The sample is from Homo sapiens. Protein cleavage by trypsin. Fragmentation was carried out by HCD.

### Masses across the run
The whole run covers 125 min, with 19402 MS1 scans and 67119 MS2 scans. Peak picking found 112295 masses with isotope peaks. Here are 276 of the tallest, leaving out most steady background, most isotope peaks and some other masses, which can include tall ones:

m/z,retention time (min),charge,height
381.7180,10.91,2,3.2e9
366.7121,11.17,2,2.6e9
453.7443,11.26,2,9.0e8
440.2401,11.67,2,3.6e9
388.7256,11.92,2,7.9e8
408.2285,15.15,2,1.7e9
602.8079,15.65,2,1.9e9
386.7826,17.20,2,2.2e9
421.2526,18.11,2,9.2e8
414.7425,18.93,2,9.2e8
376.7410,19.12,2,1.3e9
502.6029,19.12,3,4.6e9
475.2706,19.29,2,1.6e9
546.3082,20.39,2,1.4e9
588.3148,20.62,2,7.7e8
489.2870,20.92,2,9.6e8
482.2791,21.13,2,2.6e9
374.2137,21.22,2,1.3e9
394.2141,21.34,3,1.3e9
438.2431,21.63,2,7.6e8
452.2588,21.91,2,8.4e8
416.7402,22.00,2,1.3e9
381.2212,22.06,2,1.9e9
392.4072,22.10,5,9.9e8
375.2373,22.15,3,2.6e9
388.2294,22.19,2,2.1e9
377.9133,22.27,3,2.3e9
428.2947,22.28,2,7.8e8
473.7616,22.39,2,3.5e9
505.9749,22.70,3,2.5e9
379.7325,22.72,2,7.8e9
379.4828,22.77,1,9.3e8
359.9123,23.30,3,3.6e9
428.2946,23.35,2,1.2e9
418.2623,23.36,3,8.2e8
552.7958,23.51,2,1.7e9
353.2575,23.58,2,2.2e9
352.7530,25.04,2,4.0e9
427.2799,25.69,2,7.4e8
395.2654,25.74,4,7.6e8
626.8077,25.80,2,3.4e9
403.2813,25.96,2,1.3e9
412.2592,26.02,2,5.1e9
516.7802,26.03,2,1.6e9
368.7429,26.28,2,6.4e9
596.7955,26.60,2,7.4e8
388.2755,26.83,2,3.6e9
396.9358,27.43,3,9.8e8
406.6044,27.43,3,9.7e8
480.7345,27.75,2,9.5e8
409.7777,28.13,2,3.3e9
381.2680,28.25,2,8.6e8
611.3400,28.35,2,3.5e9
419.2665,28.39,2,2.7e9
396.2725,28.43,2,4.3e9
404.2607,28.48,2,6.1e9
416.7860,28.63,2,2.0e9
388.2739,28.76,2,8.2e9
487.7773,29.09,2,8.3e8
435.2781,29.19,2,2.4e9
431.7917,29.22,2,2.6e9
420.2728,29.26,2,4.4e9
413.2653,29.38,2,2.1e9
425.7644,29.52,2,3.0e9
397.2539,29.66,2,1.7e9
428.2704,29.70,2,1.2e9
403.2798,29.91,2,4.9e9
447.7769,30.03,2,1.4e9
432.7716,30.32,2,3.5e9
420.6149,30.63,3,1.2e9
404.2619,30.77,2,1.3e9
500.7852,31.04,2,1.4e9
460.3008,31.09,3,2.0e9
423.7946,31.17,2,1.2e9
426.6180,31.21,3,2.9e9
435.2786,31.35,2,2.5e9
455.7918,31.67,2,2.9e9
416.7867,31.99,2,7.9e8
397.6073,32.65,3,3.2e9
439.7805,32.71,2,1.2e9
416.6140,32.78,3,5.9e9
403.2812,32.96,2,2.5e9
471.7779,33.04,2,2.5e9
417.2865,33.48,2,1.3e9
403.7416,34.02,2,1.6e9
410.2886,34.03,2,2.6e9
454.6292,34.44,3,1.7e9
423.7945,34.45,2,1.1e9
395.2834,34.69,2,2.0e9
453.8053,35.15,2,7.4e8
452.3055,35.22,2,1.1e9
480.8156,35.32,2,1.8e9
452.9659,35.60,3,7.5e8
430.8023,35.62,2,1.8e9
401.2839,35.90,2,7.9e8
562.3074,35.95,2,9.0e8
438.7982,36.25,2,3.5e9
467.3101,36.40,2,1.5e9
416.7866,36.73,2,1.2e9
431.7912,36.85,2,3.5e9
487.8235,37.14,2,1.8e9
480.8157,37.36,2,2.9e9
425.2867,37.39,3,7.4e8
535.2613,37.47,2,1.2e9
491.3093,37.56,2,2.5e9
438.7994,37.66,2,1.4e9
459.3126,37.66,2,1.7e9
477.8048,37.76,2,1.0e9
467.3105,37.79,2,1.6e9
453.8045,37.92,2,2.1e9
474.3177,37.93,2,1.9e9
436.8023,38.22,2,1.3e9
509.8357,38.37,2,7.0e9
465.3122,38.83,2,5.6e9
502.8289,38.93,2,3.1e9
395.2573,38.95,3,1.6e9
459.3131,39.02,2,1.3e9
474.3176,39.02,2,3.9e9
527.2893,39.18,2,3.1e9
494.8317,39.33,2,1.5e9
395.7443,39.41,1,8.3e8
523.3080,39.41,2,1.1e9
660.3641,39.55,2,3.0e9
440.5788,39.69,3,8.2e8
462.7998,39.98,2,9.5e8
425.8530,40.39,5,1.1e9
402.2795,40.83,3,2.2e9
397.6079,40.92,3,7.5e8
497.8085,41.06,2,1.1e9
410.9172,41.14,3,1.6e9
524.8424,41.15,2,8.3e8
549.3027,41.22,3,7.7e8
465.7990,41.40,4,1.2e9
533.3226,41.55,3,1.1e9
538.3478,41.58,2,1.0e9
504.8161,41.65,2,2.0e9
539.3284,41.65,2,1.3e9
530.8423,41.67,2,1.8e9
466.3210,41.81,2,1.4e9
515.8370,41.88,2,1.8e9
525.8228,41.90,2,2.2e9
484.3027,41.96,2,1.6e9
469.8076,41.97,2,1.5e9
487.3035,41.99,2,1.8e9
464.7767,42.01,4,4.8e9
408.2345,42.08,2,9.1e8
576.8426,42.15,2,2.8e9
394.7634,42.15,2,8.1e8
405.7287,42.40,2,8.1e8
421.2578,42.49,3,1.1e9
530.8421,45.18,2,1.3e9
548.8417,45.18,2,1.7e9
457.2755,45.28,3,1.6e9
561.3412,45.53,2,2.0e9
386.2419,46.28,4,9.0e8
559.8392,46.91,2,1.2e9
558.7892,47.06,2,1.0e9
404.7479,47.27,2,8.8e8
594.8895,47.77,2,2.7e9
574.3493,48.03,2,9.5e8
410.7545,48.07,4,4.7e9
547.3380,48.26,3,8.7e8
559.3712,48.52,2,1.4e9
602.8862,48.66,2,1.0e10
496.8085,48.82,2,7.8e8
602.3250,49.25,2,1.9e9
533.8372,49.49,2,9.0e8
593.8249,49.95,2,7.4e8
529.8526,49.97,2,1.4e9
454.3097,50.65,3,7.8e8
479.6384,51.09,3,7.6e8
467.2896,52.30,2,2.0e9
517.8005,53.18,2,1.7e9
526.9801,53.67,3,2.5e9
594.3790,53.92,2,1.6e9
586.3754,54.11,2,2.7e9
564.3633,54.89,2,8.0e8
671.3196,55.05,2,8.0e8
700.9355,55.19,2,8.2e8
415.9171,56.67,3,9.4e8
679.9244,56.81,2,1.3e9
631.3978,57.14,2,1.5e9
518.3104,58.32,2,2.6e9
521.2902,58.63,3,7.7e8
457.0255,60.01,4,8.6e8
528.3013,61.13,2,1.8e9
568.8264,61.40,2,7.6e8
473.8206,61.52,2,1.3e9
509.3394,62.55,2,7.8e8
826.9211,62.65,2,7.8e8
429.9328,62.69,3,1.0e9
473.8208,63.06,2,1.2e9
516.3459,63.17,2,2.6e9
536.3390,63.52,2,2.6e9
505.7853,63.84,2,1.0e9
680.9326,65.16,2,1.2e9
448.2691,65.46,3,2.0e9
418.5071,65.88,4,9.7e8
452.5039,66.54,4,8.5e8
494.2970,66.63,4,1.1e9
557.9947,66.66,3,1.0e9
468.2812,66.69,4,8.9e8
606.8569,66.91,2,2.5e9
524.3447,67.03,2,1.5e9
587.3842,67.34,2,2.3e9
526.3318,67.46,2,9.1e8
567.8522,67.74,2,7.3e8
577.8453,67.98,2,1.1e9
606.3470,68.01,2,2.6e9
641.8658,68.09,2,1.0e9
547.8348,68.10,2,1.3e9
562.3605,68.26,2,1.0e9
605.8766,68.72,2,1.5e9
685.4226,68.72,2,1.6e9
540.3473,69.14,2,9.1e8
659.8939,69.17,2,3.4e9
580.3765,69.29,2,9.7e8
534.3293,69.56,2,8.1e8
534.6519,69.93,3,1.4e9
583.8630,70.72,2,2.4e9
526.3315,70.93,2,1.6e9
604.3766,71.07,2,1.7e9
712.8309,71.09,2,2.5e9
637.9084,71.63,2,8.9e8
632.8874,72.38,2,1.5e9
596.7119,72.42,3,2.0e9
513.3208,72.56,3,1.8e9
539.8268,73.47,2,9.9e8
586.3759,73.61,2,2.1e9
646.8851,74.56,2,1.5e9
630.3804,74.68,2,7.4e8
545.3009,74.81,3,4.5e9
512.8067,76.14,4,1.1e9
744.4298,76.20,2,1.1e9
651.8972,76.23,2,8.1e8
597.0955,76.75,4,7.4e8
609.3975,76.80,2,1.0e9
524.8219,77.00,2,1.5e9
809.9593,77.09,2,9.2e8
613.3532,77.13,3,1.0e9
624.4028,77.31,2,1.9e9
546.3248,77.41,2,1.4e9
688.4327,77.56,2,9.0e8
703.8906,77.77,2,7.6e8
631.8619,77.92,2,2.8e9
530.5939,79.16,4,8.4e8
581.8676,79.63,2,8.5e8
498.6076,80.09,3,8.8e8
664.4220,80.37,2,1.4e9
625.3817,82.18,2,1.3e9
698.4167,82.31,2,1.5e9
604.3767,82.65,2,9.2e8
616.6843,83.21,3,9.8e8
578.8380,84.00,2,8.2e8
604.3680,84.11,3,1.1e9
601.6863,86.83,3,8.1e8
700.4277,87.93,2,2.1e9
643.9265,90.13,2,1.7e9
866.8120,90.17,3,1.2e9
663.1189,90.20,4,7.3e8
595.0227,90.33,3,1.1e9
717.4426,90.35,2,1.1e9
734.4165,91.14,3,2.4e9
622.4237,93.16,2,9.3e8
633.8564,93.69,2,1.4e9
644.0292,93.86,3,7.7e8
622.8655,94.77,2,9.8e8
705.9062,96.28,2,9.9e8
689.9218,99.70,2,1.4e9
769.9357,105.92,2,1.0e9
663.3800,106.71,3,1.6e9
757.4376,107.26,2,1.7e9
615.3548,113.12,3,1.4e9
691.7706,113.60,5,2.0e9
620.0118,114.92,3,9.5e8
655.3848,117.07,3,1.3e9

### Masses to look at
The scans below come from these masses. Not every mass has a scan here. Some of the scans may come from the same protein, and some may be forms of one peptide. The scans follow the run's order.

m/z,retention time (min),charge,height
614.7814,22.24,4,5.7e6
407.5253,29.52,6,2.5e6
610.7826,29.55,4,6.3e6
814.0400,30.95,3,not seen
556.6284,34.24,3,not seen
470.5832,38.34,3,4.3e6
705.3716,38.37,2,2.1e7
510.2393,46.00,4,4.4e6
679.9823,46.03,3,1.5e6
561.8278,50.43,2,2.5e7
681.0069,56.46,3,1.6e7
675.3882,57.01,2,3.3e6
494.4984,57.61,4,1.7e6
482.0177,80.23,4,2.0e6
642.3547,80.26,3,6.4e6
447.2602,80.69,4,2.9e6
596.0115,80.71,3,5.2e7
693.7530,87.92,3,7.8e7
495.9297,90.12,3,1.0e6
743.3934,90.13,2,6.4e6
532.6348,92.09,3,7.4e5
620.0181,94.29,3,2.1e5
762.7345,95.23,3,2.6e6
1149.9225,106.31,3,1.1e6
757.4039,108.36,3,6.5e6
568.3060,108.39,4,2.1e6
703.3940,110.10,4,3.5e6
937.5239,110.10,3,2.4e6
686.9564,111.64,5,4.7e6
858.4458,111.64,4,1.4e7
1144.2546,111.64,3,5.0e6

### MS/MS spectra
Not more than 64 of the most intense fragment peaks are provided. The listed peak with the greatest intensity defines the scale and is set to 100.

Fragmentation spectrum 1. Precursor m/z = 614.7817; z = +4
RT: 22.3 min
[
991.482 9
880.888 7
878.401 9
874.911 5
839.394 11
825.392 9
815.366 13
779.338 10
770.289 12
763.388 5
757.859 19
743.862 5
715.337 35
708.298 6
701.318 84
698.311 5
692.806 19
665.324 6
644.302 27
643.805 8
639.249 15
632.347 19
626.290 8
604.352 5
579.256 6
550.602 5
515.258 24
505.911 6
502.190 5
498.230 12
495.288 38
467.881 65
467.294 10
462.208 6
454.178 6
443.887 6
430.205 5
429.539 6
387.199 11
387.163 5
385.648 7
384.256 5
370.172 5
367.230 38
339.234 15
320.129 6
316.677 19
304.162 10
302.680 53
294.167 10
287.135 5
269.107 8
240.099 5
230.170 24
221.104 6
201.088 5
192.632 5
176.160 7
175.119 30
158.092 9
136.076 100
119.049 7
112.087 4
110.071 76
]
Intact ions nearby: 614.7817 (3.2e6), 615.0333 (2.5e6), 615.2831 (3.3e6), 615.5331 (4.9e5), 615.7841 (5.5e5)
Proposed peptides:
* [+229.1629]-HQHMHDRDDLYAEQM[+15.9949]ER [99%]
From: FACT complex subunit SPT16 (SUPT16H, Q9Y5B9)
Fragment matches: 136.076 immonium Y; 701.318 b9(2+); 110.071 immonium H; 467.881 b9(3+); 367.230 b1; 495.288 b2; 715.337 y6-CH4SO; 175.119 y1; 644.302 y5-CH4SO; 515.258 y4-CH4SO; 230.170 whole tag; 316.677 b3(2+); 757.859 b10(2+); 632.347 b3; 692.806 b9-NH3(2+); 339.234 a1; 387.199 y3-CH4SO; 839.394 b11(2+); 467.294 a2; 779.338 y6; 304.162 y2; 878.401 y7-CH4SO; 991.482 y8-CH4SO; 158.092 y1-NH3; 643.805 b8(2+); 269.107 internal HM; 579.256 y4; 429.539 b8(3+); 708.298 y5; 502.190 internal DRDD; 387.163 internal DRD; 604.352 a3; 763.388 b4; 874.911 b12(2+); 201.088 internal AE; 287.135 y2-NH3; 112.087 immonium R-NH3

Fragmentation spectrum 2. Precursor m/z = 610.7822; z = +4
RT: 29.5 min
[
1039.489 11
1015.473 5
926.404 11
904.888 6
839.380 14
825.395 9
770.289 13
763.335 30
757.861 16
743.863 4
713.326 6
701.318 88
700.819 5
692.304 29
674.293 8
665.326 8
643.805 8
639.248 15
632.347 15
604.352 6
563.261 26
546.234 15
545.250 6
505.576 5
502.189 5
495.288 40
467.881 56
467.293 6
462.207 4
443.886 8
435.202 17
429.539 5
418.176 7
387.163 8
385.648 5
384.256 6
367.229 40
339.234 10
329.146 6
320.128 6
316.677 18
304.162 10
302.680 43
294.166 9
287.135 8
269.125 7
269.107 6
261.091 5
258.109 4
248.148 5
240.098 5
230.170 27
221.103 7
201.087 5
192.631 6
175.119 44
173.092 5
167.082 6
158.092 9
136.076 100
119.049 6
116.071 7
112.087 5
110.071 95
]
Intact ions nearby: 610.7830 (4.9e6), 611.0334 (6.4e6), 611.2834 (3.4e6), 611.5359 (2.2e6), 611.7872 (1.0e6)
Against scan 1, this peptide measures about 16.00 Da lighter. The peaks in common include that scan's b3(2+), b8(2+), b8(3+), b9(2+), b9(3+), b10(2+), y1 and y2. Shifted by that mass: that scan's y4 to 563.261, y5 to 692.304, y6 to 763.335.
Proposed peptides:
* [+229.1629]-HQHMHDRDDLYAEQMER [99%]
From: FACT complex subunit SPT16 (SUPT16H, Q9Y5B9)
Fragment matches: 136.076 immonium Y; 110.071 immonium H; 701.318 b9(2+); 467.881 b9(3+); 175.119 y1; 495.288 b2; 367.229 b1; 763.335 y6; 692.304 y5; 230.170 whole tag; 563.261 y4; 316.677 b3(2+); 435.202 y3; 757.861 b10(2+); 632.347 b3; 546.234 y4-NH3; 926.404 y7; 1039.489 y8; 339.234 a1; 304.162 y2; 158.092 y1-NH3; 643.805 b8(2+); 387.163 internal DRD; 674.293 y5-H2O; 287.135 y2-NH3; 418.176 y3-NH3; 545.250 y4-H2O; 467.293 a2; 713.326 y11(2+); 604.352 a3; 269.107 internal HM; 329.146 internal AEQ; 904.888 y14(2+); 505.576 b10(3+); 240.098 internal EQ-H2O; 429.539 b8(3+); 1015.473 b6; 112.087 immonium R-NH3; 502.189 internal DRDD; 201.087 internal AE; 261.091 internal ME; 173.092 internal AE-CO; 248.148 b2(2+); 258.109 internal EQ

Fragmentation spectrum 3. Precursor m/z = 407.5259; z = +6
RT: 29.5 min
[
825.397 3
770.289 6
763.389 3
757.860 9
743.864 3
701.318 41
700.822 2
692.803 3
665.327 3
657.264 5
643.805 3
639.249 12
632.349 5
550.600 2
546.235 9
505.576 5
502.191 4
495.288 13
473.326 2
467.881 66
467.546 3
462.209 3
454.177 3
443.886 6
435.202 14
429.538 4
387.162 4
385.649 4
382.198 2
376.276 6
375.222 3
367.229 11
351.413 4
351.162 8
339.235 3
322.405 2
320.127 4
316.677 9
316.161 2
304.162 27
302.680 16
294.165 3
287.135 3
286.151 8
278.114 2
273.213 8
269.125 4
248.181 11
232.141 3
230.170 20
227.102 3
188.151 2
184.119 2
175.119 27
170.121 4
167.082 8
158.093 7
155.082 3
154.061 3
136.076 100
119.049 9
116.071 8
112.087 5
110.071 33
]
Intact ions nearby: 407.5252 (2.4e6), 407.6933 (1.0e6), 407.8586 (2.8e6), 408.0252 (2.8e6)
The same neutral mass as scan 2, in a different charge state and at about the same time. Shared peaks include scan 2's b8(3+), b9(2+), b9(3+), b10(2+), b10(3+), y1, y2 and y3.
Proposed peptides:
* [+229.1629]-HQHMHDRDDLYAEQMER [99%]
From: FACT complex subunit SPT16 (SUPT16H, Q9Y5B9)
Fragment matches: 136.076 immonium Y; 467.881 b9(3+); 701.318 b9(2+); 110.071 immonium H; 175.119 y1; 304.162 y2; 230.170 whole tag; 435.202 y3; 495.288 b2; 367.229 b1; 316.677 b3(2+); 546.235 y4-NH3; 757.860 b10(2+); 286.151 y2-H2O; 158.093 y1-NH3; 632.349 b3; 112.087 immonium R-NH3; 505.576 b10(3+); 387.162 internal DRD; 502.191 internal DRDD; 429.538 b8(3+); 643.805 b8(2+); 287.135 y2-NH3; 692.803 b9-NH3(2+); 763.389 b4; 339.235 a1; 382.198 b4(2+); 184.119 b1(2+)

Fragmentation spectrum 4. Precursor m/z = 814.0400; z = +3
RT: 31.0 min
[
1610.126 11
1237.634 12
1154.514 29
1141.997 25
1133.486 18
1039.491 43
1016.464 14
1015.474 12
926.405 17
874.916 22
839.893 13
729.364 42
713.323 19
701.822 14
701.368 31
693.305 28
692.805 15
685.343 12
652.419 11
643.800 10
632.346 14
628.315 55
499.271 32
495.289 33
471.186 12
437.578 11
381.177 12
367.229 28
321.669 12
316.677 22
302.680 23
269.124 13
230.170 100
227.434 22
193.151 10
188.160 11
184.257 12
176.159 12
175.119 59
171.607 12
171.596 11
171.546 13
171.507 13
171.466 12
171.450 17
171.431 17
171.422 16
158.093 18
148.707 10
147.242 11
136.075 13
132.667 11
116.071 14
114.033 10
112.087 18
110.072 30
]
The same neutral mass as scan 2, in a different charge state. Shared peaks include that scan's b3, b3(2+), b6, b8(2+), y1, y7, y8 and y11(2+).
Proposed peptides:
* [+229.1629]-HQHMHDRDDLYAEQMER [99%]
From: FACT complex subunit SPT16 (SUPT16H, Q9Y5B9)
Fragment matches: 230.170 whole tag; 175.119 y1; 1039.491 y8; 495.289 b2; 110.072 immonium H; 1154.514 y9; 367.229 b1; 316.677 b3(2+); 874.916 b12(2+); 713.323 y11(2+); 158.093 y1-NH3; 112.087 immonium R-NH3; 926.405 y7; 692.805 b9-NH3(2+); 632.346 b3; 136.075 immonium Y; 1015.474 b6; 643.800 b8(2+)

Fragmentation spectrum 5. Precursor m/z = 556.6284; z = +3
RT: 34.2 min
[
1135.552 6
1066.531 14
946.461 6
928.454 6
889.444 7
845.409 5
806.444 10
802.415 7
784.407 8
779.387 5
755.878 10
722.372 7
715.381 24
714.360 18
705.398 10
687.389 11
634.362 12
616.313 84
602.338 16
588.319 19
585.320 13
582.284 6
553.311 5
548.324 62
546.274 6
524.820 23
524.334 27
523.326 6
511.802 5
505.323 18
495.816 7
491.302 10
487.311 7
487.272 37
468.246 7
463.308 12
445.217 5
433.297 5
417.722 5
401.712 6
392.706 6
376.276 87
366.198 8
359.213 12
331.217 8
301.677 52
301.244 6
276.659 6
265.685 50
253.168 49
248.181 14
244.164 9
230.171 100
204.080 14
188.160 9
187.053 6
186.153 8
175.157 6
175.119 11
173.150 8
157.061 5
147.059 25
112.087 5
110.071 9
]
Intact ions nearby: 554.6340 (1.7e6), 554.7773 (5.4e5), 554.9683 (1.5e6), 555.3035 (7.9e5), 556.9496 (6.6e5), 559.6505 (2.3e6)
Proposed peptides:
* [+229.1629]-TRN[+0.9840]EMTAEEK[+229.1629] [99%]
From: FACT complex subunit SPT16 (SUPT16H, Q9Y5B9)
Fragment matches: 230.171 whole tag; 376.276 y1; 301.677 b3(2+); 714.360 b4-NH3; 505.323 y2; 602.338 b3; 1066.531 y7; 585.320 b3-NH3; 634.362 y3; 687.389 y4-H2O; 705.398 y4; 806.444 y5; 244.164 b2(2+); 366.198 b4(2+); 331.217 b1; 487.311 b2; 946.461 b6-NH3; 582.284 b8(2+); 845.409 b5-NH3; 112.087 immonium R-NH3

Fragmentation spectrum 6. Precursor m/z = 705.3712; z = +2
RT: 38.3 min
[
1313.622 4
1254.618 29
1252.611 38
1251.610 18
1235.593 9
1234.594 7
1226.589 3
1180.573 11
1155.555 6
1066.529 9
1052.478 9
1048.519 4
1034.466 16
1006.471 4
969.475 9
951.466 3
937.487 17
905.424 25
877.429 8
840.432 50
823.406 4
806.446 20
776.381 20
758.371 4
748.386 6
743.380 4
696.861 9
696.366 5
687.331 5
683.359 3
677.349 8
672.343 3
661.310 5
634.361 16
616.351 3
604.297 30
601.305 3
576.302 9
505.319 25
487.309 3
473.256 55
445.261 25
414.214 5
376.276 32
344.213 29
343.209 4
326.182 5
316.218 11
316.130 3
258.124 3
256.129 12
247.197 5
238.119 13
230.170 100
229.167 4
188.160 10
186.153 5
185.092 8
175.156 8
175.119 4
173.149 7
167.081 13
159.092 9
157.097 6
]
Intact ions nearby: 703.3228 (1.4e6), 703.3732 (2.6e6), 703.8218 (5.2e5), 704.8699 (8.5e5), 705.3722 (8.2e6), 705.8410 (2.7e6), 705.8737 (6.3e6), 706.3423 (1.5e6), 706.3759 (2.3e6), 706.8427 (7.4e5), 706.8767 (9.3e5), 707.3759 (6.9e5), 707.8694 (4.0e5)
Relative to scan 5, the neutral mass is about 258.14 Da lighter. The peaks in common include scan 5's y1, y2, y3, y5 and y7.
Proposed peptides:
* [+229.1629]-NEMTAEEK[+229.1629] [99%]
From: FACT complex subunit SPT16 (SUPT16H, Q9Y5B9)
Fragment matches: 230.170 whole tag; 473.256 b2; 376.276 y1; 604.297 b3; 344.213 b1; 445.261 a2; 905.424 b6; 505.319 y2; 806.446 y5; 776.381 b5; 937.487 y6; 634.361 y3; 1034.466 b7; 316.218 a1; 696.861 p-NH3(2+); 576.302 a3; 1066.529 y7; 877.429 a6; 748.386 a5; 687.331 b4-H2O; 696.366 p-H2O(2+); 1006.471 a7; 758.371 b5-H2O; 1048.519 y7-H2O; 616.351 y3-H2O; 487.309 y2-H2O

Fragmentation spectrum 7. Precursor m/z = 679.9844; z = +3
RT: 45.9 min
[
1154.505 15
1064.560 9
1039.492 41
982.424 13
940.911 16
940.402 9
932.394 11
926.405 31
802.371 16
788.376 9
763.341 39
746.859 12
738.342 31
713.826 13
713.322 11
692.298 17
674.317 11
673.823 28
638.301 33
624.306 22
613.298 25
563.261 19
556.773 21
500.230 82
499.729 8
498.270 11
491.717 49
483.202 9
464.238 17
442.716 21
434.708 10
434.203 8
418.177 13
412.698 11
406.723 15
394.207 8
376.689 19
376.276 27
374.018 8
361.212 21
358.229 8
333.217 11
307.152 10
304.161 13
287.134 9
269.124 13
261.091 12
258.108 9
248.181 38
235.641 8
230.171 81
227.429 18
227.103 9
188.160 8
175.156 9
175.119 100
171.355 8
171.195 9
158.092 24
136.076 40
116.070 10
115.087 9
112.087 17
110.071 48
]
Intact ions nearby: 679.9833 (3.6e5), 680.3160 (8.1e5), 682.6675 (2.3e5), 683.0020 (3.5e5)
Compared with scan 4, the neutral mass is about 402.17 Da lighter. Recurring here: that scan's y1, y7, y8, y9 and y11(2+). Moved by the same mass, divided by the ion's charge: scan 4's b6 to 613.298 (b3 here), b8(2+) to 442.716 (b5(2+) here), b12(2+) to 673.823 (b9(2+) here).
Proposed peptides:
* [+229.1629]-MHDRDDLYAEQMER [99%]
From: FACT complex subunit SPT16 (SUPT16H, Q9Y5B9)
Fragment matches: 175.119 y1; 500.230 b6(2+); 230.171 whole tag; 491.717 b6-NH3(2+); 110.071 immonium H; 1039.492 y8; 136.076 immonium Y; 763.341 y6; 638.301 b8(2+); 926.405 y7; 738.342 b10(2+); 673.823 b9(2+); 613.298 b3; 158.092 y1-NH3; 361.212 b1; 556.773 b7(2+); 442.716 b5(2+); 376.689 b4-NH3(2+); 563.261 y4; 692.298 y5; 112.087 immonium R-NH3; 802.371 b11(2+); 1154.505 y9; 982.424 b6-NH3; 418.177 y3-NH3; 713.826 y11(2+)+i; 304.161 y2; 261.091 internal ME; 713.322 y11(2+); 333.217 a1; 498.270 b2; 307.152 b3(2+); 287.134 y2-NH3; 258.108 internal EQ; 434.203 b5-NH3(2+)

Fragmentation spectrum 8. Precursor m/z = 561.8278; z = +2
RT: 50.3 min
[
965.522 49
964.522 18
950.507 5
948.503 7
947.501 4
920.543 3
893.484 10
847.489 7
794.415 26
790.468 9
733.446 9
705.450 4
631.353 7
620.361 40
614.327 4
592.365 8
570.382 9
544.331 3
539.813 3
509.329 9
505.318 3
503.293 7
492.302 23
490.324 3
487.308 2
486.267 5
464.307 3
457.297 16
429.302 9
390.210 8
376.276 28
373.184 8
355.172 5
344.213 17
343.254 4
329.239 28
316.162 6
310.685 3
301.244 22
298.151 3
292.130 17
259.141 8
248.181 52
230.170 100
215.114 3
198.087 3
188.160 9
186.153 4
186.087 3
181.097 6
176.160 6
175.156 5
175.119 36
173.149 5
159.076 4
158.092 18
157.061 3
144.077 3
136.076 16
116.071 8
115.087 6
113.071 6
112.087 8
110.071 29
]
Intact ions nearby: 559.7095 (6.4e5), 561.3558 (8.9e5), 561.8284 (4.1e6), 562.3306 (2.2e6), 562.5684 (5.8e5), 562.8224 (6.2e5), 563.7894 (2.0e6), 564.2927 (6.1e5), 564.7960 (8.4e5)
Proposed peptides:
* [+229.1629]-VYQLGGTR [99%]
From: RNA polymerase-associated protein RTF1 homolog (RTF1, Q92541)
Fragment matches: 230.170 whole tag; 620.361 b3; 175.119 y1; 329.239 b1; 794.415 y7; 492.302 b2; 301.244 a1; 158.092 y1-NH3; 136.076 immonium Y; 733.446 b4; 790.468 b5; 112.087 immonium R-NH3; 390.210 y4; 592.365 a3; 259.141 y2-NH3; 373.184 y4-NH3; 503.293 y5; 847.489 b6; 631.353 y6; 316.162 y3-NH3; 486.267 y5-NH3; 705.450 a4; 614.327 y6-NH3; 464.307 a2

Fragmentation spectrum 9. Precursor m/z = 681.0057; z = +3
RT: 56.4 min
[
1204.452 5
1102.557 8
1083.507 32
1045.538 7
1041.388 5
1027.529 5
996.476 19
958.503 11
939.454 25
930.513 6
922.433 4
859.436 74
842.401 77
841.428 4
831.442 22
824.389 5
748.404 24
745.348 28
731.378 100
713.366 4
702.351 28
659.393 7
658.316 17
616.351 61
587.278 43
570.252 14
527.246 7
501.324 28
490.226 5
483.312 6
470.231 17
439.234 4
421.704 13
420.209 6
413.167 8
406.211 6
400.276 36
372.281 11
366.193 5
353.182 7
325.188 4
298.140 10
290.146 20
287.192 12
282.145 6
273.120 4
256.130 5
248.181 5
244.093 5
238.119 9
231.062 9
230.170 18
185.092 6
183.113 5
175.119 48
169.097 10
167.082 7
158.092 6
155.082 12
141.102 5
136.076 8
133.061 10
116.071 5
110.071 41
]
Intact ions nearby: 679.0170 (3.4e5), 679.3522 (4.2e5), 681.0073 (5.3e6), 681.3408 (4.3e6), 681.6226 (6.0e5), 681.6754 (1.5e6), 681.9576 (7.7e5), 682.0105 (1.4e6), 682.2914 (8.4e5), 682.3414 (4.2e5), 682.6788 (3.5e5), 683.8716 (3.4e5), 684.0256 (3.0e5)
Proposed peptides:
* [+229.1629]-GLTDDQVSGPPSAPAEDR [99%]
From: Protein TFG (TFG, Q92734)
Fragment matches: 731.378 b5; 842.401 y8; 859.436 b6; 616.351 b4; 175.119 y1; 587.278 y5; 400.276 b2; 1083.507 y11; 745.348 y7; 501.324 b3; 939.454 y9; 831.442 a6; 290.146 y2; 996.476 y10; 230.170 whole tag; 470.231 y9(2+); 658.316 y6; 570.252 y5-NH3; 421.704 y8(2+); 155.082 internal GP; 287.192 b1; 372.281 a2; 958.503 b7; 169.097 internal AP; 298.140 internal PAE; 231.062 internal DD; 238.119 internal PSA-H2O; 413.167 internal PAED; 1102.557 b9; 167.082 internal PS-H2O; 353.182 internal PPSA; 1045.538 b8; 930.513 a7; 483.312 b3-H2O; 185.092 internal PS; 158.092 y1-NH3; 282.145 internal PPS; 244.093 internal DQ; 256.130 internal PSA; 824.389 y8-H2O; 141.102 internal AP-CO; 1027.529 b8-H2O; 490.226 y4; 273.120 y2-NH3; 841.428 b6-H2O; 713.366 b5-H2O; 922.433 y9-NH3

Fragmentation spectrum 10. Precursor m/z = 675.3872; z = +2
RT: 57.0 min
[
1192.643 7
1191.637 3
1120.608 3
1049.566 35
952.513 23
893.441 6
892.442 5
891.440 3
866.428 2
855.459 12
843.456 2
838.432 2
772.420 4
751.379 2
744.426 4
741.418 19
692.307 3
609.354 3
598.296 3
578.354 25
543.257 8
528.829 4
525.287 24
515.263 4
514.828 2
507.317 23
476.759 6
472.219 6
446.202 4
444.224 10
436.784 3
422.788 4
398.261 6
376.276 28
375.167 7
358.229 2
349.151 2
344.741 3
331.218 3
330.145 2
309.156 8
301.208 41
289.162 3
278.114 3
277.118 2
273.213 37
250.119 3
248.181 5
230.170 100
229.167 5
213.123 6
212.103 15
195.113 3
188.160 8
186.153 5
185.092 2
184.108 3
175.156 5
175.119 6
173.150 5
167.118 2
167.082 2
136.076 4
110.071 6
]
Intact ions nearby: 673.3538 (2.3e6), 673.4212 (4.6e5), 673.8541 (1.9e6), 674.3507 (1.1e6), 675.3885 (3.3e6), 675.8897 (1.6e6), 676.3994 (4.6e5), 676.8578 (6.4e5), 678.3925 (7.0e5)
Proposed peptides:
* [+229.1629]-APPNYAMK[+229.1629] [99%]
From: RNA polymerase-associated protein RTF1 homolog (RTF1, Q92541)
Fragment matches: 230.170 whole tag; 301.208 b1; 273.213 a1; 1049.566 y7; 376.276 y1; 578.354 y3; 525.287 y7(2+); 952.513 y6; 507.317 y2; 741.418 y4; 212.103 internal PN; 855.459 y5; 543.257 internal PPNYA; 309.156 internal PPN; 375.167 internal PNY; 472.219 internal PPNY; 476.759 y6(2+); 398.261 b2; 136.076 immonium Y; 772.420 b5; 446.202 internal PNYA; 744.426 a5; 609.354 b4; 184.108 internal PN-CO; 250.119 internal NY-CO; 278.114 internal NY; 195.113 internal PP; 167.118 internal PP-CO; 843.456 b6; 838.432 y5-NH3; 349.151 internal NYA

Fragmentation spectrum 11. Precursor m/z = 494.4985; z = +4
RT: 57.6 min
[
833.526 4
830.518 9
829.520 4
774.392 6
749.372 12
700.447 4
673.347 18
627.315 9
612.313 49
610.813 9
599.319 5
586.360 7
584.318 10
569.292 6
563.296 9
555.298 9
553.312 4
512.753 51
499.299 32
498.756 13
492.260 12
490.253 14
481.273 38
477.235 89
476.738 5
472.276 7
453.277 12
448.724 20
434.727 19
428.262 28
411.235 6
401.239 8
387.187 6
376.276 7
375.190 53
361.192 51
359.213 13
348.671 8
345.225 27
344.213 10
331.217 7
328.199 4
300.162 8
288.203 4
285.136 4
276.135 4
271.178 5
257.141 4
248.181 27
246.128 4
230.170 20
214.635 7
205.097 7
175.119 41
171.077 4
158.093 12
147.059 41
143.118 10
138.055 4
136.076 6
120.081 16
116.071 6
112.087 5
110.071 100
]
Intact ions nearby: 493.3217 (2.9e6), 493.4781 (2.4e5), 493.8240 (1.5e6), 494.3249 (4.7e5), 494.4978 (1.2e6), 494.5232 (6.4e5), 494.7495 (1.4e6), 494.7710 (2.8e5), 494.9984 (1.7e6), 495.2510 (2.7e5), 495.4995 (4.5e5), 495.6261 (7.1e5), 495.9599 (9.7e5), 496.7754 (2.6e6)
Proposed peptides:
* [+229.1629]-NHMHFGAITC[+71.0371]AM[+15.9949]GIR [90%]
From: FACT complex subunit SPT16 (SUPT16H, Q9Y5B9)
Fragment matches: 110.071 immonium H; 477.235 b6(2+); 375.190 b4(2+); 512.753 b7(2+); 612.313 b3; 175.119 y1; 481.273 b2; 499.299 y5-CH4SO; 428.262 y4-CH4SO; 345.225 y3; 230.170 whole tag; 448.724 b5(2+); 673.347 y6-CH4SO; 120.081 immonium F; 749.372 b4; 158.093 y1-NH3; 492.260 y4; 453.277 a2; 344.213 b1; 584.318 a3; 563.296 y5; 610.813 b9-H2O(2+); 205.097 internal FG; 569.292 b8(2+); 774.392 y7-CH4SO; 112.087 immonium R-NH3; 271.178 y2-NH3; 276.135 internal FGA; 328.199 y3-NH3; 288.203 y2; 285.136 internal HF; 257.141 internal HF-CO

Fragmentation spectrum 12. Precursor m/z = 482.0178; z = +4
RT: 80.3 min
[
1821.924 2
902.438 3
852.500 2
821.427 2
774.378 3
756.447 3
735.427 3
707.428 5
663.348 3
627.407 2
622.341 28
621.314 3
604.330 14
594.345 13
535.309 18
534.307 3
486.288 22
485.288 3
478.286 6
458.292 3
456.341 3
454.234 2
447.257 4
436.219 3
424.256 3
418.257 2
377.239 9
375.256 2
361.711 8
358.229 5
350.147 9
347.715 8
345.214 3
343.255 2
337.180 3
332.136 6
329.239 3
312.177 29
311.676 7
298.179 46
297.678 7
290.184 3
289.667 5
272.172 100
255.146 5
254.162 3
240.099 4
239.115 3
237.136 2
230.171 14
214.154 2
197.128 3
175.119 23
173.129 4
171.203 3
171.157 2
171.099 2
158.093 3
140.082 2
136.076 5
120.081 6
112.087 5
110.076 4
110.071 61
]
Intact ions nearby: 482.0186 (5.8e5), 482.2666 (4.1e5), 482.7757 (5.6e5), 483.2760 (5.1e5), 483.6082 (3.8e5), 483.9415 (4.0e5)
Proposed peptides:
* [+229.1629]-FTGSLQQLTVHPDPR [99%]
From: Collagen alpha-1(XV) chain (COL15A1, P39059)
Fragment matches: 272.172 y2; 110.071 immonium H; 312.177 y8(3+); 622.341 b4; 175.119 y1; 535.309 b3; 604.330 b4-H2O; 230.171 whole tag; 594.345 a4; 350.147 internal HPD; 377.239 b1; 478.286 b2; 120.081 immonium F; 255.146 y2-NH3; 112.087 immonium R-NH3; 707.428 a5; 254.162 y2-H2O; 621.314 y5; 735.427 b5; 158.093 y1-NH3; 237.136 internal VH; 821.427 y7

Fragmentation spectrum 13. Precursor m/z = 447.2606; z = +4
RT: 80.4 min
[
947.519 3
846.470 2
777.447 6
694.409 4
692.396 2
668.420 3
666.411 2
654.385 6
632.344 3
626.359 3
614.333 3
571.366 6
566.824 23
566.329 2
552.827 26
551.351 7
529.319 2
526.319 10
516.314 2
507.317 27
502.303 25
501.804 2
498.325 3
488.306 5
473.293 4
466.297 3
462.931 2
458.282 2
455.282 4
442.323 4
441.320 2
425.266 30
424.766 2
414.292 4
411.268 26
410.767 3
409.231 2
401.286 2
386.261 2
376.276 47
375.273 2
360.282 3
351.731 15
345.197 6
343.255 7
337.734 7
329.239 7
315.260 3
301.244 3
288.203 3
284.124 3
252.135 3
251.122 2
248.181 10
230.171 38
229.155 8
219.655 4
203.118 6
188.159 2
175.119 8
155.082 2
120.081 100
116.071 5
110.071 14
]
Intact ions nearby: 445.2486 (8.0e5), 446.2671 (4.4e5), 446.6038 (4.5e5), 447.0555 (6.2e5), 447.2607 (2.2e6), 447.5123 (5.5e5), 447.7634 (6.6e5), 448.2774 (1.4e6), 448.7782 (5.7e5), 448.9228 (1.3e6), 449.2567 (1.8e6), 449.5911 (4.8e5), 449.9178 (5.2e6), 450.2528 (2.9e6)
Proposed peptides:
* [+229.1629]-DK[+229.1629]FPGEFMK[+229.1629] [99%]
From: FACT complex subunit SPT16 (SUPT16H, Q9Y5B9)
Fragment matches: 120.081 immonium F; 376.276 y1; 230.171 whole tag; 425.266 b3(2+); 507.317 y2; 502.303 b5(2+); 566.824 b6(2+); 351.731 b2(2+); 654.385 y3; 345.197 b1; 284.124 internal PGE; 155.082 internal PG

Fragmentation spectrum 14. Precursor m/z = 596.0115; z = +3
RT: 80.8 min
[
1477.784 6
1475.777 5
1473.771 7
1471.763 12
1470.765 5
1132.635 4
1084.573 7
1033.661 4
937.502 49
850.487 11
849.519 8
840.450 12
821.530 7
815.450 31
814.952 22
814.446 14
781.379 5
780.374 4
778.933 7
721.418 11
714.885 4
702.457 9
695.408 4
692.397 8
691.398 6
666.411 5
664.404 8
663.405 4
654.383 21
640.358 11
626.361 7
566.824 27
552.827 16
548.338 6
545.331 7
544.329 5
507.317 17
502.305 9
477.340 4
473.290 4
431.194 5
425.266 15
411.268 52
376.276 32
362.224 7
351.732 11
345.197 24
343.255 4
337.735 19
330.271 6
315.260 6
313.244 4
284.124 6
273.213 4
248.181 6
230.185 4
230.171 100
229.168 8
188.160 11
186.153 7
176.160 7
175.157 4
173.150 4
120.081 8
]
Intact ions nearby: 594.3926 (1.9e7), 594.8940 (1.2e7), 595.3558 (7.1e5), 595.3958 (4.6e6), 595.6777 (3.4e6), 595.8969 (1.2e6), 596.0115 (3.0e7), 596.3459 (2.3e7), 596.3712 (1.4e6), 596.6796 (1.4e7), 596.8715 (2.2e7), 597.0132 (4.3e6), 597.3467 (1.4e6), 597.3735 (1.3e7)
The same neutral mass as scan 13, at another charge and at about the same time. The peaks in common include scan 13's b1, b2(2+), b3(2+), b5(2+), b6(2+), y1, y2 and y3.
Proposed peptides:
* [+229.1629]-DK[+229.1629]FPGEFMK[+229.1629] [99%]
From: FACT complex subunit SPT16 (SUPT16H, Q9Y5B9)
Fragment matches: 230.171 whole tag; 937.502 y6; 376.276 y1; 566.824 b6(2+); 345.197 b1; 654.383 y3; 507.317 y2; 425.266 b3(2+); 840.450 y5; 640.358 b7(2+); 351.732 b2(2+); 721.418 y8(2+); 502.305 b5(2+); 702.457 b2; 120.081 immonium F; 849.519 b3; 1084.573 y7; 821.530 a3; 284.124 internal PGE; 431.194 internal FPGE; 1132.635 b6

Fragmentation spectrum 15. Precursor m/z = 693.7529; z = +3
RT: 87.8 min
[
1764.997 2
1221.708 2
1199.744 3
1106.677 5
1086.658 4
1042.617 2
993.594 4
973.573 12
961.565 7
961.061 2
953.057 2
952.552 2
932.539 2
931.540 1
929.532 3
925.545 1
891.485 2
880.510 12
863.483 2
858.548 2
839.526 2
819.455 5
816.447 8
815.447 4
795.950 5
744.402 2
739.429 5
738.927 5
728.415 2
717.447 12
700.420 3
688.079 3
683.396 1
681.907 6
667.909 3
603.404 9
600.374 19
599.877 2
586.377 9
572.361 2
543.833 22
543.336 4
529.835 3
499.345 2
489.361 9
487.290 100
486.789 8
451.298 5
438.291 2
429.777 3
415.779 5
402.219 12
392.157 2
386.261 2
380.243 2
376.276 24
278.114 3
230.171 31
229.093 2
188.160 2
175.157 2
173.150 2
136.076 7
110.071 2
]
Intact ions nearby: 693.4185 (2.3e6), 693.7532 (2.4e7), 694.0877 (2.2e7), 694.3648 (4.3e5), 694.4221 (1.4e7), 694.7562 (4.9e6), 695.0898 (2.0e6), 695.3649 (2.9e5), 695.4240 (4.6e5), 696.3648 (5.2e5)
Proposed peptides:
* [+229.1629]-GDK[+229.1629]VDILYNNIK[+229.1629] [99%]
From: FACT complex subunit SPT16 (SUPT16H, Q9Y5B9)
Fragment matches: 487.290 b5(2+); 230.171 whole tag; 376.276 y1; 543.833 b6(2+); 600.374 b7(2+); 973.573 b5; 717.447 y4; 402.219 b2; 880.510 y5; 603.404 y3; 489.361 y2; 586.377 y3-NH3; 136.076 immonium Y; 681.907 b8(2+); 739.429 b9(2+)+i; 1106.677 y7; 795.950 b10(2+); 738.927 b9(2+); 993.594 y6; 1086.658 b6; 1199.744 b7; 700.420 y4-NH3; 688.079 p-NH3(3+); 429.777 b4(2+); 278.114 internal YN; 380.243 b3(2+); 863.483 y5-NH3; 572.361 internal DK[+229.1629]V; 229.093 internal NN; 1221.708 y8; 858.548 b4; 392.157 internal YNN; 839.526 y10(2+)

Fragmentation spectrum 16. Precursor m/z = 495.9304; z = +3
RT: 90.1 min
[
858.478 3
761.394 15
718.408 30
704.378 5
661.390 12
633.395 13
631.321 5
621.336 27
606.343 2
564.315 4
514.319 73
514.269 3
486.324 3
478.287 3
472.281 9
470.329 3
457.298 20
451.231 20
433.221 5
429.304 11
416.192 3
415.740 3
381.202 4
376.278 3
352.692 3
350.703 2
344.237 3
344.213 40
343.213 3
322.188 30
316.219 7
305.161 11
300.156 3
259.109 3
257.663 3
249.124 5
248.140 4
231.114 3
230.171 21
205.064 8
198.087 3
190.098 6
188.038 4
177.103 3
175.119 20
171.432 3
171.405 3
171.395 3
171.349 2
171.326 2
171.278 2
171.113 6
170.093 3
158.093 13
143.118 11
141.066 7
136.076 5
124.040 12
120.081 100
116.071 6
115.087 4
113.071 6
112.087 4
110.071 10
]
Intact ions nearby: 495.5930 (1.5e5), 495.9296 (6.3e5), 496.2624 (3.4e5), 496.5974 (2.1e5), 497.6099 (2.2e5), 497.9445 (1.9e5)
Proposed peptides:
* [+229.1629]-NLGFGM[+15.9949]GIEFR [99%]
From: FACT complex subunit SPT16 (SUPT16H, Q9Y5B9)
Fragment matches: 120.081 immonium F; 514.319 b3; 344.213 b1; 718.408 b5; 322.188 y2; 621.336 y5; 230.171 whole tag; 451.231 y3; 175.119 y1; 457.298 b2; 761.394 y7-CH4SO; 633.395 a4; 158.093 y1-NH3; 661.390 b4; 429.304 a2; 143.118 internal LG-CO; 305.161 y2-NH3; 205.064 internal GM[+15.9949]; 316.219 a1; 171.113 internal LG; 704.378 y6-CH4SO; 433.221 y3-H2O; 564.315 y4; 112.087 immonium R-NH3; 300.156 internal GIE; 486.324 a3

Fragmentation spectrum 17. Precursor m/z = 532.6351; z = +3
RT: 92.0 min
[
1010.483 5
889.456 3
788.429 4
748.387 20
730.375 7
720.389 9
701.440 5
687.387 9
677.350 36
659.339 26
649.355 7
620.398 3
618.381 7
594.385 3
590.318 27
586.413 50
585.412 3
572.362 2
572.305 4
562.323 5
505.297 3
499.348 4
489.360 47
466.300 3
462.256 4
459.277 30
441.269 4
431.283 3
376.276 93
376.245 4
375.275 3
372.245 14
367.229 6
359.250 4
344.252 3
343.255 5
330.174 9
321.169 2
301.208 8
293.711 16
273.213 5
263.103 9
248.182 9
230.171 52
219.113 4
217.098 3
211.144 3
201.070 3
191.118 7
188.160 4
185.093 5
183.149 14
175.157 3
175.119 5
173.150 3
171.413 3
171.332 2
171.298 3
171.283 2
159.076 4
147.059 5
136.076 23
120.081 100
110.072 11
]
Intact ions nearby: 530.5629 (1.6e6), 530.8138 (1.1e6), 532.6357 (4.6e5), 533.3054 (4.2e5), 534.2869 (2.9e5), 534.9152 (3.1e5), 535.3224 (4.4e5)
Proposed peptides:
* [+229.1629]-AASMSAFDPLK[+229.1629] [99%]
From: Protein TFG (TFG, Q92734)
Fragment matches: 120.081 immonium F; 376.276 y1; 230.171 whole tag; 586.413 y3; 489.360 y2; 677.350 b5; 459.277 b3; 590.318 b4; 659.339 b5-H2O; 748.387 b6; 293.711 y3(2+); 372.245 b2; 183.149 internal PL-CO; 263.103 internal FD; 720.389 a6; 301.208 b1; 649.355 a5; 730.375 b6-H2O; 191.118 internal AF-CO; 562.323 a4; 273.213 a1; 701.440 y4; 1010.483 b8; 359.250 y1-NH3; 159.076 internal AS; 572.305 b4-H2O; 441.269 b3-H2O; 219.113 internal AF; 211.144 internal PL; 431.283 a3; 344.252 a2

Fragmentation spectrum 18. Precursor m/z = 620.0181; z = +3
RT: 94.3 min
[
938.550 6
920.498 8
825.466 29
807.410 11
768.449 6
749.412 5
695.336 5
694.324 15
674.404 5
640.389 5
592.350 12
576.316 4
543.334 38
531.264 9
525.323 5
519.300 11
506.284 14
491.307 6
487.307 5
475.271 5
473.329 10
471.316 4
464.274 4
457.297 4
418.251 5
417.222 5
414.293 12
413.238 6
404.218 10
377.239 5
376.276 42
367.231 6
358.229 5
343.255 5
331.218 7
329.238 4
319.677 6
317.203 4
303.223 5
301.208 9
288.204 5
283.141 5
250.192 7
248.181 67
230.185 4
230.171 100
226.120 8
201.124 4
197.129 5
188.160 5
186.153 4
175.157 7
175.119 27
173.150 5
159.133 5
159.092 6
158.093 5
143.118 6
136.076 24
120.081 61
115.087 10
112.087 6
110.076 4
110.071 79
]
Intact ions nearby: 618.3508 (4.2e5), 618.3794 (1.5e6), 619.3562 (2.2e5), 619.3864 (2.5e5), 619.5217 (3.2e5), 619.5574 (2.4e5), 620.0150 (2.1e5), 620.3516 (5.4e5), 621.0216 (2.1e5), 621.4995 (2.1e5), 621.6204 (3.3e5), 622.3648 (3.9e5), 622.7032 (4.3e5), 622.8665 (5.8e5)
Proposed peptides:
* [+229.1629]-ALEPQGLLLYNGNAR [99%]
From: Agrin (AGRN, O00468)
Fragment matches: 230.171 whole tag; 543.334 b3; 825.466 b6; 175.119 y1; 136.076 immonium Y; 694.324 y6; 414.293 b2; 807.410 y7; 301.208 b1; 531.264 y5; 920.498 y8; 112.087 immonium R-NH3; 768.449 b5; 938.550 b7; 283.141 internal PQG; 525.323 b3-H2O; 640.389 b4; 158.093 y1-NH3; 417.222 y4

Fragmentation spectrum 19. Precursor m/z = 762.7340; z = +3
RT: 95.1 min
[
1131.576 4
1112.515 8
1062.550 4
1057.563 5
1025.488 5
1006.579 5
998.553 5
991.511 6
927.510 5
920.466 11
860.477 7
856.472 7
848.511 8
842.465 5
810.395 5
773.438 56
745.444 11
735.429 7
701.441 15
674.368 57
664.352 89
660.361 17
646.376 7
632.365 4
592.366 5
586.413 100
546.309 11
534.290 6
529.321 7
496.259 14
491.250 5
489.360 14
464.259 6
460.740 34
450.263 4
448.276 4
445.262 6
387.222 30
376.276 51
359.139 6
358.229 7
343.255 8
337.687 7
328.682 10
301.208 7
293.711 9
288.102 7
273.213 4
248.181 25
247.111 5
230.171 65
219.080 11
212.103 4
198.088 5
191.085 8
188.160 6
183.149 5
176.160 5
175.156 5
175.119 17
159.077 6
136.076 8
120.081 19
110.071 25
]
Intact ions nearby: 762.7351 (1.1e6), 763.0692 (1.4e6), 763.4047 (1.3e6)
Against scan 17, this peptide measures about 690.30 Da heavier. Shared peaks include that scan's y1, y2, y3, y3(2+) and y4. Shifted by that mass: that scan's b1 to 991.511 (b7 here), b2 to 1062.550 (b8 here).
Proposed peptides:
* [+229.1629]-QSTQVM[+15.9949]AASMSAFDPLK[+229.1629] [99%]
From: Protein TFG (TFG, Q92734)
Fragment matches: 586.413 y3; 230.171 whole tag; 674.368 b4; 773.438 b5; 376.276 y1; 120.081 immonium F; 701.441 y4; 489.360 y2; 219.080 internal M[+15.9949]A; 745.444 a5; 546.309 b3; 920.466 b6; 293.711 y3(2+); 848.511 y5; 191.085 internal M[+15.9949]A-CO; 646.376 a4; 856.472 b6-CH4SO; 358.229 b1; 159.077 internal AS; 445.262 b2; 991.511 b7; 927.510 b7-CH4SO; 998.553 b8-CH4SO; 1006.579 y7; 247.111 internal VM[+15.9949]; 1131.576 b9-H2O; 1062.550 b8

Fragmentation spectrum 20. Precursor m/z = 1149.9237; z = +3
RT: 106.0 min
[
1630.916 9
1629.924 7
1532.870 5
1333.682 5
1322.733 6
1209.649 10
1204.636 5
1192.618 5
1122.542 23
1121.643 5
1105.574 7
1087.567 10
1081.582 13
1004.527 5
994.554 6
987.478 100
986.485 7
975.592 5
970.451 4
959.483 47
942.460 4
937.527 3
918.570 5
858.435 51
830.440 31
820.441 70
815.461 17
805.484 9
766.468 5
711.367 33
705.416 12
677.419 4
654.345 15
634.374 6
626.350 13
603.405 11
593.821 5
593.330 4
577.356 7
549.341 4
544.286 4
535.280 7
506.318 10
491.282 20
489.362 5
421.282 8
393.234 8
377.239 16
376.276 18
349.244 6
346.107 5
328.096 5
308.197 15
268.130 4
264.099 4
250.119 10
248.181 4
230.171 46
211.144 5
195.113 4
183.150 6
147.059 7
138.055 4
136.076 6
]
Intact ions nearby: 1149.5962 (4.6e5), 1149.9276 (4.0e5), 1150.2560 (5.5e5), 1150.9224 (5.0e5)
Proposed peptides:
* [+229.1629]-YLAGADPSTVEM[+15.9949]C[+71.0371]YPPIIQSGGNYNLK[+229.1629] picked at isotope +1 [90%]
From: FACT complex subunit SPT16 (SUPT16H, Q9Y5B9)
Fragment matches: 820.441 b6; 230.171 whole tag; 376.276 y1; 815.461 y13(2+); 308.197 internal PPI; 1081.582 y8; 705.416 b5; 603.405 y3; 1209.649 y9; 506.318 b2; 1087.567 b9-H2O; 1630.916 y13+i; 421.282 internal PPII; 393.234 b1; 1629.924 y13; 1105.574 b9; 577.356 b3; 994.554 y7; 136.076 immonium Y; 1322.733 y10; 634.374 b4; 1192.618 y9-NH3; 489.362 y2; 1204.636 b10; 766.468 y4; 1004.527 b8; 1333.682 b11; 1532.870 y12; 677.419 a5; 549.341 internal PPIIQ; 937.527 y6

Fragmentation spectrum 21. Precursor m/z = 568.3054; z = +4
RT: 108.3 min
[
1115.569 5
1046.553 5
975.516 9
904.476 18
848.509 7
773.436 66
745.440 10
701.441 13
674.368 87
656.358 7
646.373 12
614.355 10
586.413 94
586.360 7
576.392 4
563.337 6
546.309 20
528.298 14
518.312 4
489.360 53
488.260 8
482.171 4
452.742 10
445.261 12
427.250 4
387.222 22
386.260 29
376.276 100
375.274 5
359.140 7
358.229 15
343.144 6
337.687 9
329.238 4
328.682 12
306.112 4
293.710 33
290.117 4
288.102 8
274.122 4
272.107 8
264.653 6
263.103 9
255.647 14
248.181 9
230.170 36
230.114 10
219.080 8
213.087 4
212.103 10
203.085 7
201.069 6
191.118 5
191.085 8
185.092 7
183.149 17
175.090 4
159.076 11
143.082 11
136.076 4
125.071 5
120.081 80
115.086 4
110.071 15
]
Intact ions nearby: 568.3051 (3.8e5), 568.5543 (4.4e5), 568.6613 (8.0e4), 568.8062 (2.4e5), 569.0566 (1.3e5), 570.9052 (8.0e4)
Against scan 19, the neutral mass is about 15.99 Da lighter. Shared peaks include that scan's b4, b5, y1, y2, y3, y3(2+), y4 and y5. Moved by the same mass: scan 19's b6 to 904.476, b7 to 975.516, b8 to 1046.553.
Proposed peptides:
* [+229.1629]-QSTQVMAASMSAFDPLK[+229.1629] [99%]
From: Protein TFG (TFG, Q92734)
Fragment matches: 376.276 y1; 586.413 y3; 674.368 b4; 120.081 immonium F; 773.436 b5; 489.360 y2; 230.170 whole tag; 293.710 y3(2+); 546.309 b3; 904.476 b6; 358.229 b1; 528.298 b3-H2O; 701.441 y4; 445.261 b2; 646.373 a4; 159.076 internal AS; 143.082 internal AA; 745.440 a5; 212.103 internal TQ-H2O; 230.114 internal TQ; 975.516 b7; 263.103 internal FD; 219.080 internal SM; 191.085 internal SM-CO; 272.107 internal ASM-H2O; 288.102 internal SMS-H2O; 203.085 internal MA; 185.092 internal DP-CO; 656.358 b4-H2O; 848.509 y5; 201.069 internal SM-H2O; 1115.569 b9-H2O; 1046.553 b8; 175.090 internal MA-CO; 518.312 a3; 306.112 internal SMS; 274.122 internal MAA; 213.087 internal DP; 427.250 b2-H2O; 115.086 internal AA-CO; 290.117 internal ASM

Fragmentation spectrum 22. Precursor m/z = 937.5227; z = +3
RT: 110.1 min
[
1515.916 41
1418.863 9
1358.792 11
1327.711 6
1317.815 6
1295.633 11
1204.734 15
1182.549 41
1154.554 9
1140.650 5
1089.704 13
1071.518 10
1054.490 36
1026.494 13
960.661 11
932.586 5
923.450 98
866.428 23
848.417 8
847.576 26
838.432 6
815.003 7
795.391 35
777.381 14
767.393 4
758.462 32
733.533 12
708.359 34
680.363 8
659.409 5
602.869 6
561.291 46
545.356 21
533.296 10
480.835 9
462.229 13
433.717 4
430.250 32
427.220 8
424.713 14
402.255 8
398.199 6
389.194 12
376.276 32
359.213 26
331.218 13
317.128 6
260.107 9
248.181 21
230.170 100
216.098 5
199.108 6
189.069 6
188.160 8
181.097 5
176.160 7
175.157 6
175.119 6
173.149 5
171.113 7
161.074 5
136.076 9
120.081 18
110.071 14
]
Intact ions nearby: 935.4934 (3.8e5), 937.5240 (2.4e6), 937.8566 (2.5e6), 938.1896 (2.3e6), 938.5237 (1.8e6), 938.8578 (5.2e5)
Proposed peptides:
* [+229.1629]-EAMFSAGMQLPTLDEINK[+229.1629]K[+229.1629] [99%]
From: RNA polymerase-associated protein RTF1 homolog (RTF1, Q92541)
Fragment matches: 230.170 whole tag; 923.450 b7; 561.291 b3; 1515.916 y9; 1182.549 b9; 1054.490 b8; 795.391 b5; 708.359 b4; 430.250 b2; 758.462 y9(2+); 376.276 y1; 847.576 y3; 359.213 b1; 866.428 b6; 545.356 y5(2+); 120.081 immonium F; 1204.734 y6; 777.381 b5-H2O; 1089.704 y5; 1026.494 a8; 331.218 a1; 733.533 y2; 1295.633 b10; 960.661 y4; 533.296 a3; 260.107 internal MQ; 1418.863 y8; 1154.554 a9; 480.835 y4(2+); 680.363 a4; 848.417 b6-H2O; 402.255 a2; 427.220 internal PTLD; 171.113 internal PT-CO; 815.003 y10(2+); 1317.815 y7; 189.069 internal GM; 199.108 internal PT; 602.869 y6(2+); 317.128 internal GMQ; 838.432 a6; 216.098 internal SAG; 181.097 internal PT-H2O; 161.074 internal GM-CO; 659.409 y7(2+); 767.393 a5

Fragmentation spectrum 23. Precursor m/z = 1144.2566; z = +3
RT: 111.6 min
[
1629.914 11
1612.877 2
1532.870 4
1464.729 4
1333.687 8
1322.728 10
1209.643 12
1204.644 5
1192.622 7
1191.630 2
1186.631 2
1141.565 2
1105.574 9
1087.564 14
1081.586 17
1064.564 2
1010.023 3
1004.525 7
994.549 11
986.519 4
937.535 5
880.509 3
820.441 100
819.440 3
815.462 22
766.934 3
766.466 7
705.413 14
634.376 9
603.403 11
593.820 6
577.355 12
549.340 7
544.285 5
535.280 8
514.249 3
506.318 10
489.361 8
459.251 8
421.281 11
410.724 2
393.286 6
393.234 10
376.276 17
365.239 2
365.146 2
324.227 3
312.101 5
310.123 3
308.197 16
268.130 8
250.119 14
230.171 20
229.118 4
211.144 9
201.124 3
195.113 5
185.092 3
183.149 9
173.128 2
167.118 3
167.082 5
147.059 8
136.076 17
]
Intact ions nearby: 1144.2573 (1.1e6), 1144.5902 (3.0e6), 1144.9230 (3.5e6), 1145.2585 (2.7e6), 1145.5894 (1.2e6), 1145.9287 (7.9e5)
Proposed peptides:
* [+229.1629]-YLAGADPSTVEMC[+71.0371]YPPIIQSGGNYNLK[+229.1629] [90%]
From: FACT complex subunit SPT16 (SUPT16H, Q9Y5B9)
Fragment matches: 820.441 b6; 815.462 y13(2+); 230.171 whole tag; 376.276 y1; 1081.586 y8; 136.076 immonium Y; 308.197 internal PPI; 1087.564 b9-H2O; 705.413 b5; 577.355 b3; 1209.643 y9; 421.281 internal PPII; 994.549 y7; 1629.914 y13; 603.403 y3; 393.234 b1; 506.318 b2; 1322.728 y10; 634.376 b4; 211.144 internal PI; 1105.574 b9; 183.149 internal PI-CO; 489.361 y2; 1333.687 b11; 549.340 internal PPIIQ; 1004.525 b8; 766.466 y4; 1192.622 y9-NH3; 167.082 internal PS-H2O; 195.113 internal PP; 937.535 y6; 1204.644 b10; 986.519 b8-H2O; 1464.729 b12; 229.118 internal VE; 1532.870 y12; 201.124 internal TV; 324.227 internal PII; 880.509 y5; 514.249 internal PSTVE; 167.118 internal PP-CO; 766.934 y12(2+); 185.092 internal PS; 1191.630 y9-H2O; 1186.631 b10-H2O; 365.239 a1; 1064.564 y8-NH3; 173.128 internal TV-CO; 1612.877 y13-NH3

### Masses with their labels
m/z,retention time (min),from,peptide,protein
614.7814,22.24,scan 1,[+229.1629]-HQHMHDRDDLYAEQM[+15.9949]ER,SUPT16H
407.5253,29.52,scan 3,[+229.1629]-HQHMHDRDDLYAEQMER,SUPT16H
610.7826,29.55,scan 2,[+229.1629]-HQHMHDRDDLYAEQMER,SUPT16H
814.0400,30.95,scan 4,[+229.1629]-HQHMHDRDDLYAEQMER,SUPT16H
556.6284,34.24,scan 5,[+229.1629]-TRN[+0.9840]EMTAEEK[+229.1629],SUPT16H
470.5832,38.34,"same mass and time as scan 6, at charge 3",[+229.1629]-NEMTAEEK[+229.1629],SUPT16H
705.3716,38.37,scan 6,[+229.1629]-NEMTAEEK[+229.1629],SUPT16H
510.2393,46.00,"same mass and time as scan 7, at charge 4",[+229.1629]-MHDRDDLYAEQMER,SUPT16H
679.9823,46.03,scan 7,[+229.1629]-MHDRDDLYAEQMER,SUPT16H
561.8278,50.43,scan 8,[+229.1629]-VYQLGGTR,RTF1
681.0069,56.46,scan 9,[+229.1629]-GLTDDQVSGPPSAPAEDR,TFG
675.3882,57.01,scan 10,[+229.1629]-APPNYAMK[+229.1629],RTF1
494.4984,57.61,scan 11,[+229.1629]-NHMHFGAITC[+71.0371]AM[+15.9949]GIR,SUPT16H
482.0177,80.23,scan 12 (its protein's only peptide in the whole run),[+229.1629]-FTGSLQQLTVHPDPR,COL15A1 (rests on one peptide)
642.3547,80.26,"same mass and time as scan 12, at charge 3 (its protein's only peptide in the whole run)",[+229.1629]-FTGSLQQLTVHPDPR,COL15A1 (rests on one peptide)
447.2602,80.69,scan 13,[+229.1629]-DK[+229.1629]FPGEFMK[+229.1629],SUPT16H
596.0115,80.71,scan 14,[+229.1629]-DK[+229.1629]FPGEFMK[+229.1629],SUPT16H
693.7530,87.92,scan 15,[+229.1629]-GDK[+229.1629]VDILYNNIK[+229.1629],SUPT16H
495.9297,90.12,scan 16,[+229.1629]-NLGFGM[+15.9949]GIEFR,SUPT16H
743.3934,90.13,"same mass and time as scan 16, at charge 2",[+229.1629]-NLGFGM[+15.9949]GIEFR,SUPT16H
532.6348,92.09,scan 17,[+229.1629]-AASMSAFDPLK[+229.1629],TFG
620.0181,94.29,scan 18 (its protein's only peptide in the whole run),[+229.1629]-ALEPQGLLLYNGNAR,AGRN (rests on one peptide)
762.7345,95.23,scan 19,[+229.1629]-QSTQVM[+15.9949]AASMSAFDPLK[+229.1629],TFG
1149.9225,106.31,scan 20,[+229.1629]-YLAGADPSTVEM[+15.9949]C[+71.0371]YPPIIQSGGNYNLK[+229.1629] picked at isotope +1,SUPT16H
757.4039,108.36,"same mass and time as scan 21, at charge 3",[+229.1629]-QSTQVMAASMSAFDPLK[+229.1629],TFG
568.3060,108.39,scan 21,[+229.1629]-QSTQVMAASMSAFDPLK[+229.1629],TFG
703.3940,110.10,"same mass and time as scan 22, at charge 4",[+229.1629]-EAMFSAGMQLPTLDEINK[+229.1629]K[+229.1629],RTF1
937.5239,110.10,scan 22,[+229.1629]-EAMFSAGMQLPTLDEINK[+229.1629]K[+229.1629],RTF1
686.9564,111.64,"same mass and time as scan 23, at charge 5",[+229.1629]-YLAGADPSTVEMC[+71.0371]YPPIIQSGGNYNLK[+229.1629],SUPT16H
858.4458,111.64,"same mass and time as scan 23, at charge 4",[+229.1629]-YLAGADPSTVEMC[+71.0371]YPPIIQSGGNYNLK[+229.1629],SUPT16H
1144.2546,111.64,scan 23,[+229.1629]-YLAGADPSTVEMC[+71.0371]YPPIIQSGGNYNLK[+229.1629],SUPT16H

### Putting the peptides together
- Scans 1, 2, 3, 4, 5, 6, 7, 11, 13, 14, 15, 16, 20 and 23: 9 peptides of FACT complex subunit SPT16 (SUPT16H, Q9Y5B9). These scans cover residues 140-148, 230-256, 264-278, 347-357, 464-473, 694-705 and 754-770 of its 1047 residues.
- Scans 8, 10 and 22: 3 peptides of RNA polymerase-associated protein RTF1 homolog (RTF1, Q92541). These scans cover residues 414-421, 457-475 and 505-512 of its 710 residues.
- Scans 9, 17, 19 and 21: 3 peptides of Protein TFG (TFG, Q92734). These scans cover residues 156-172 and 186-203 of its 400 residues.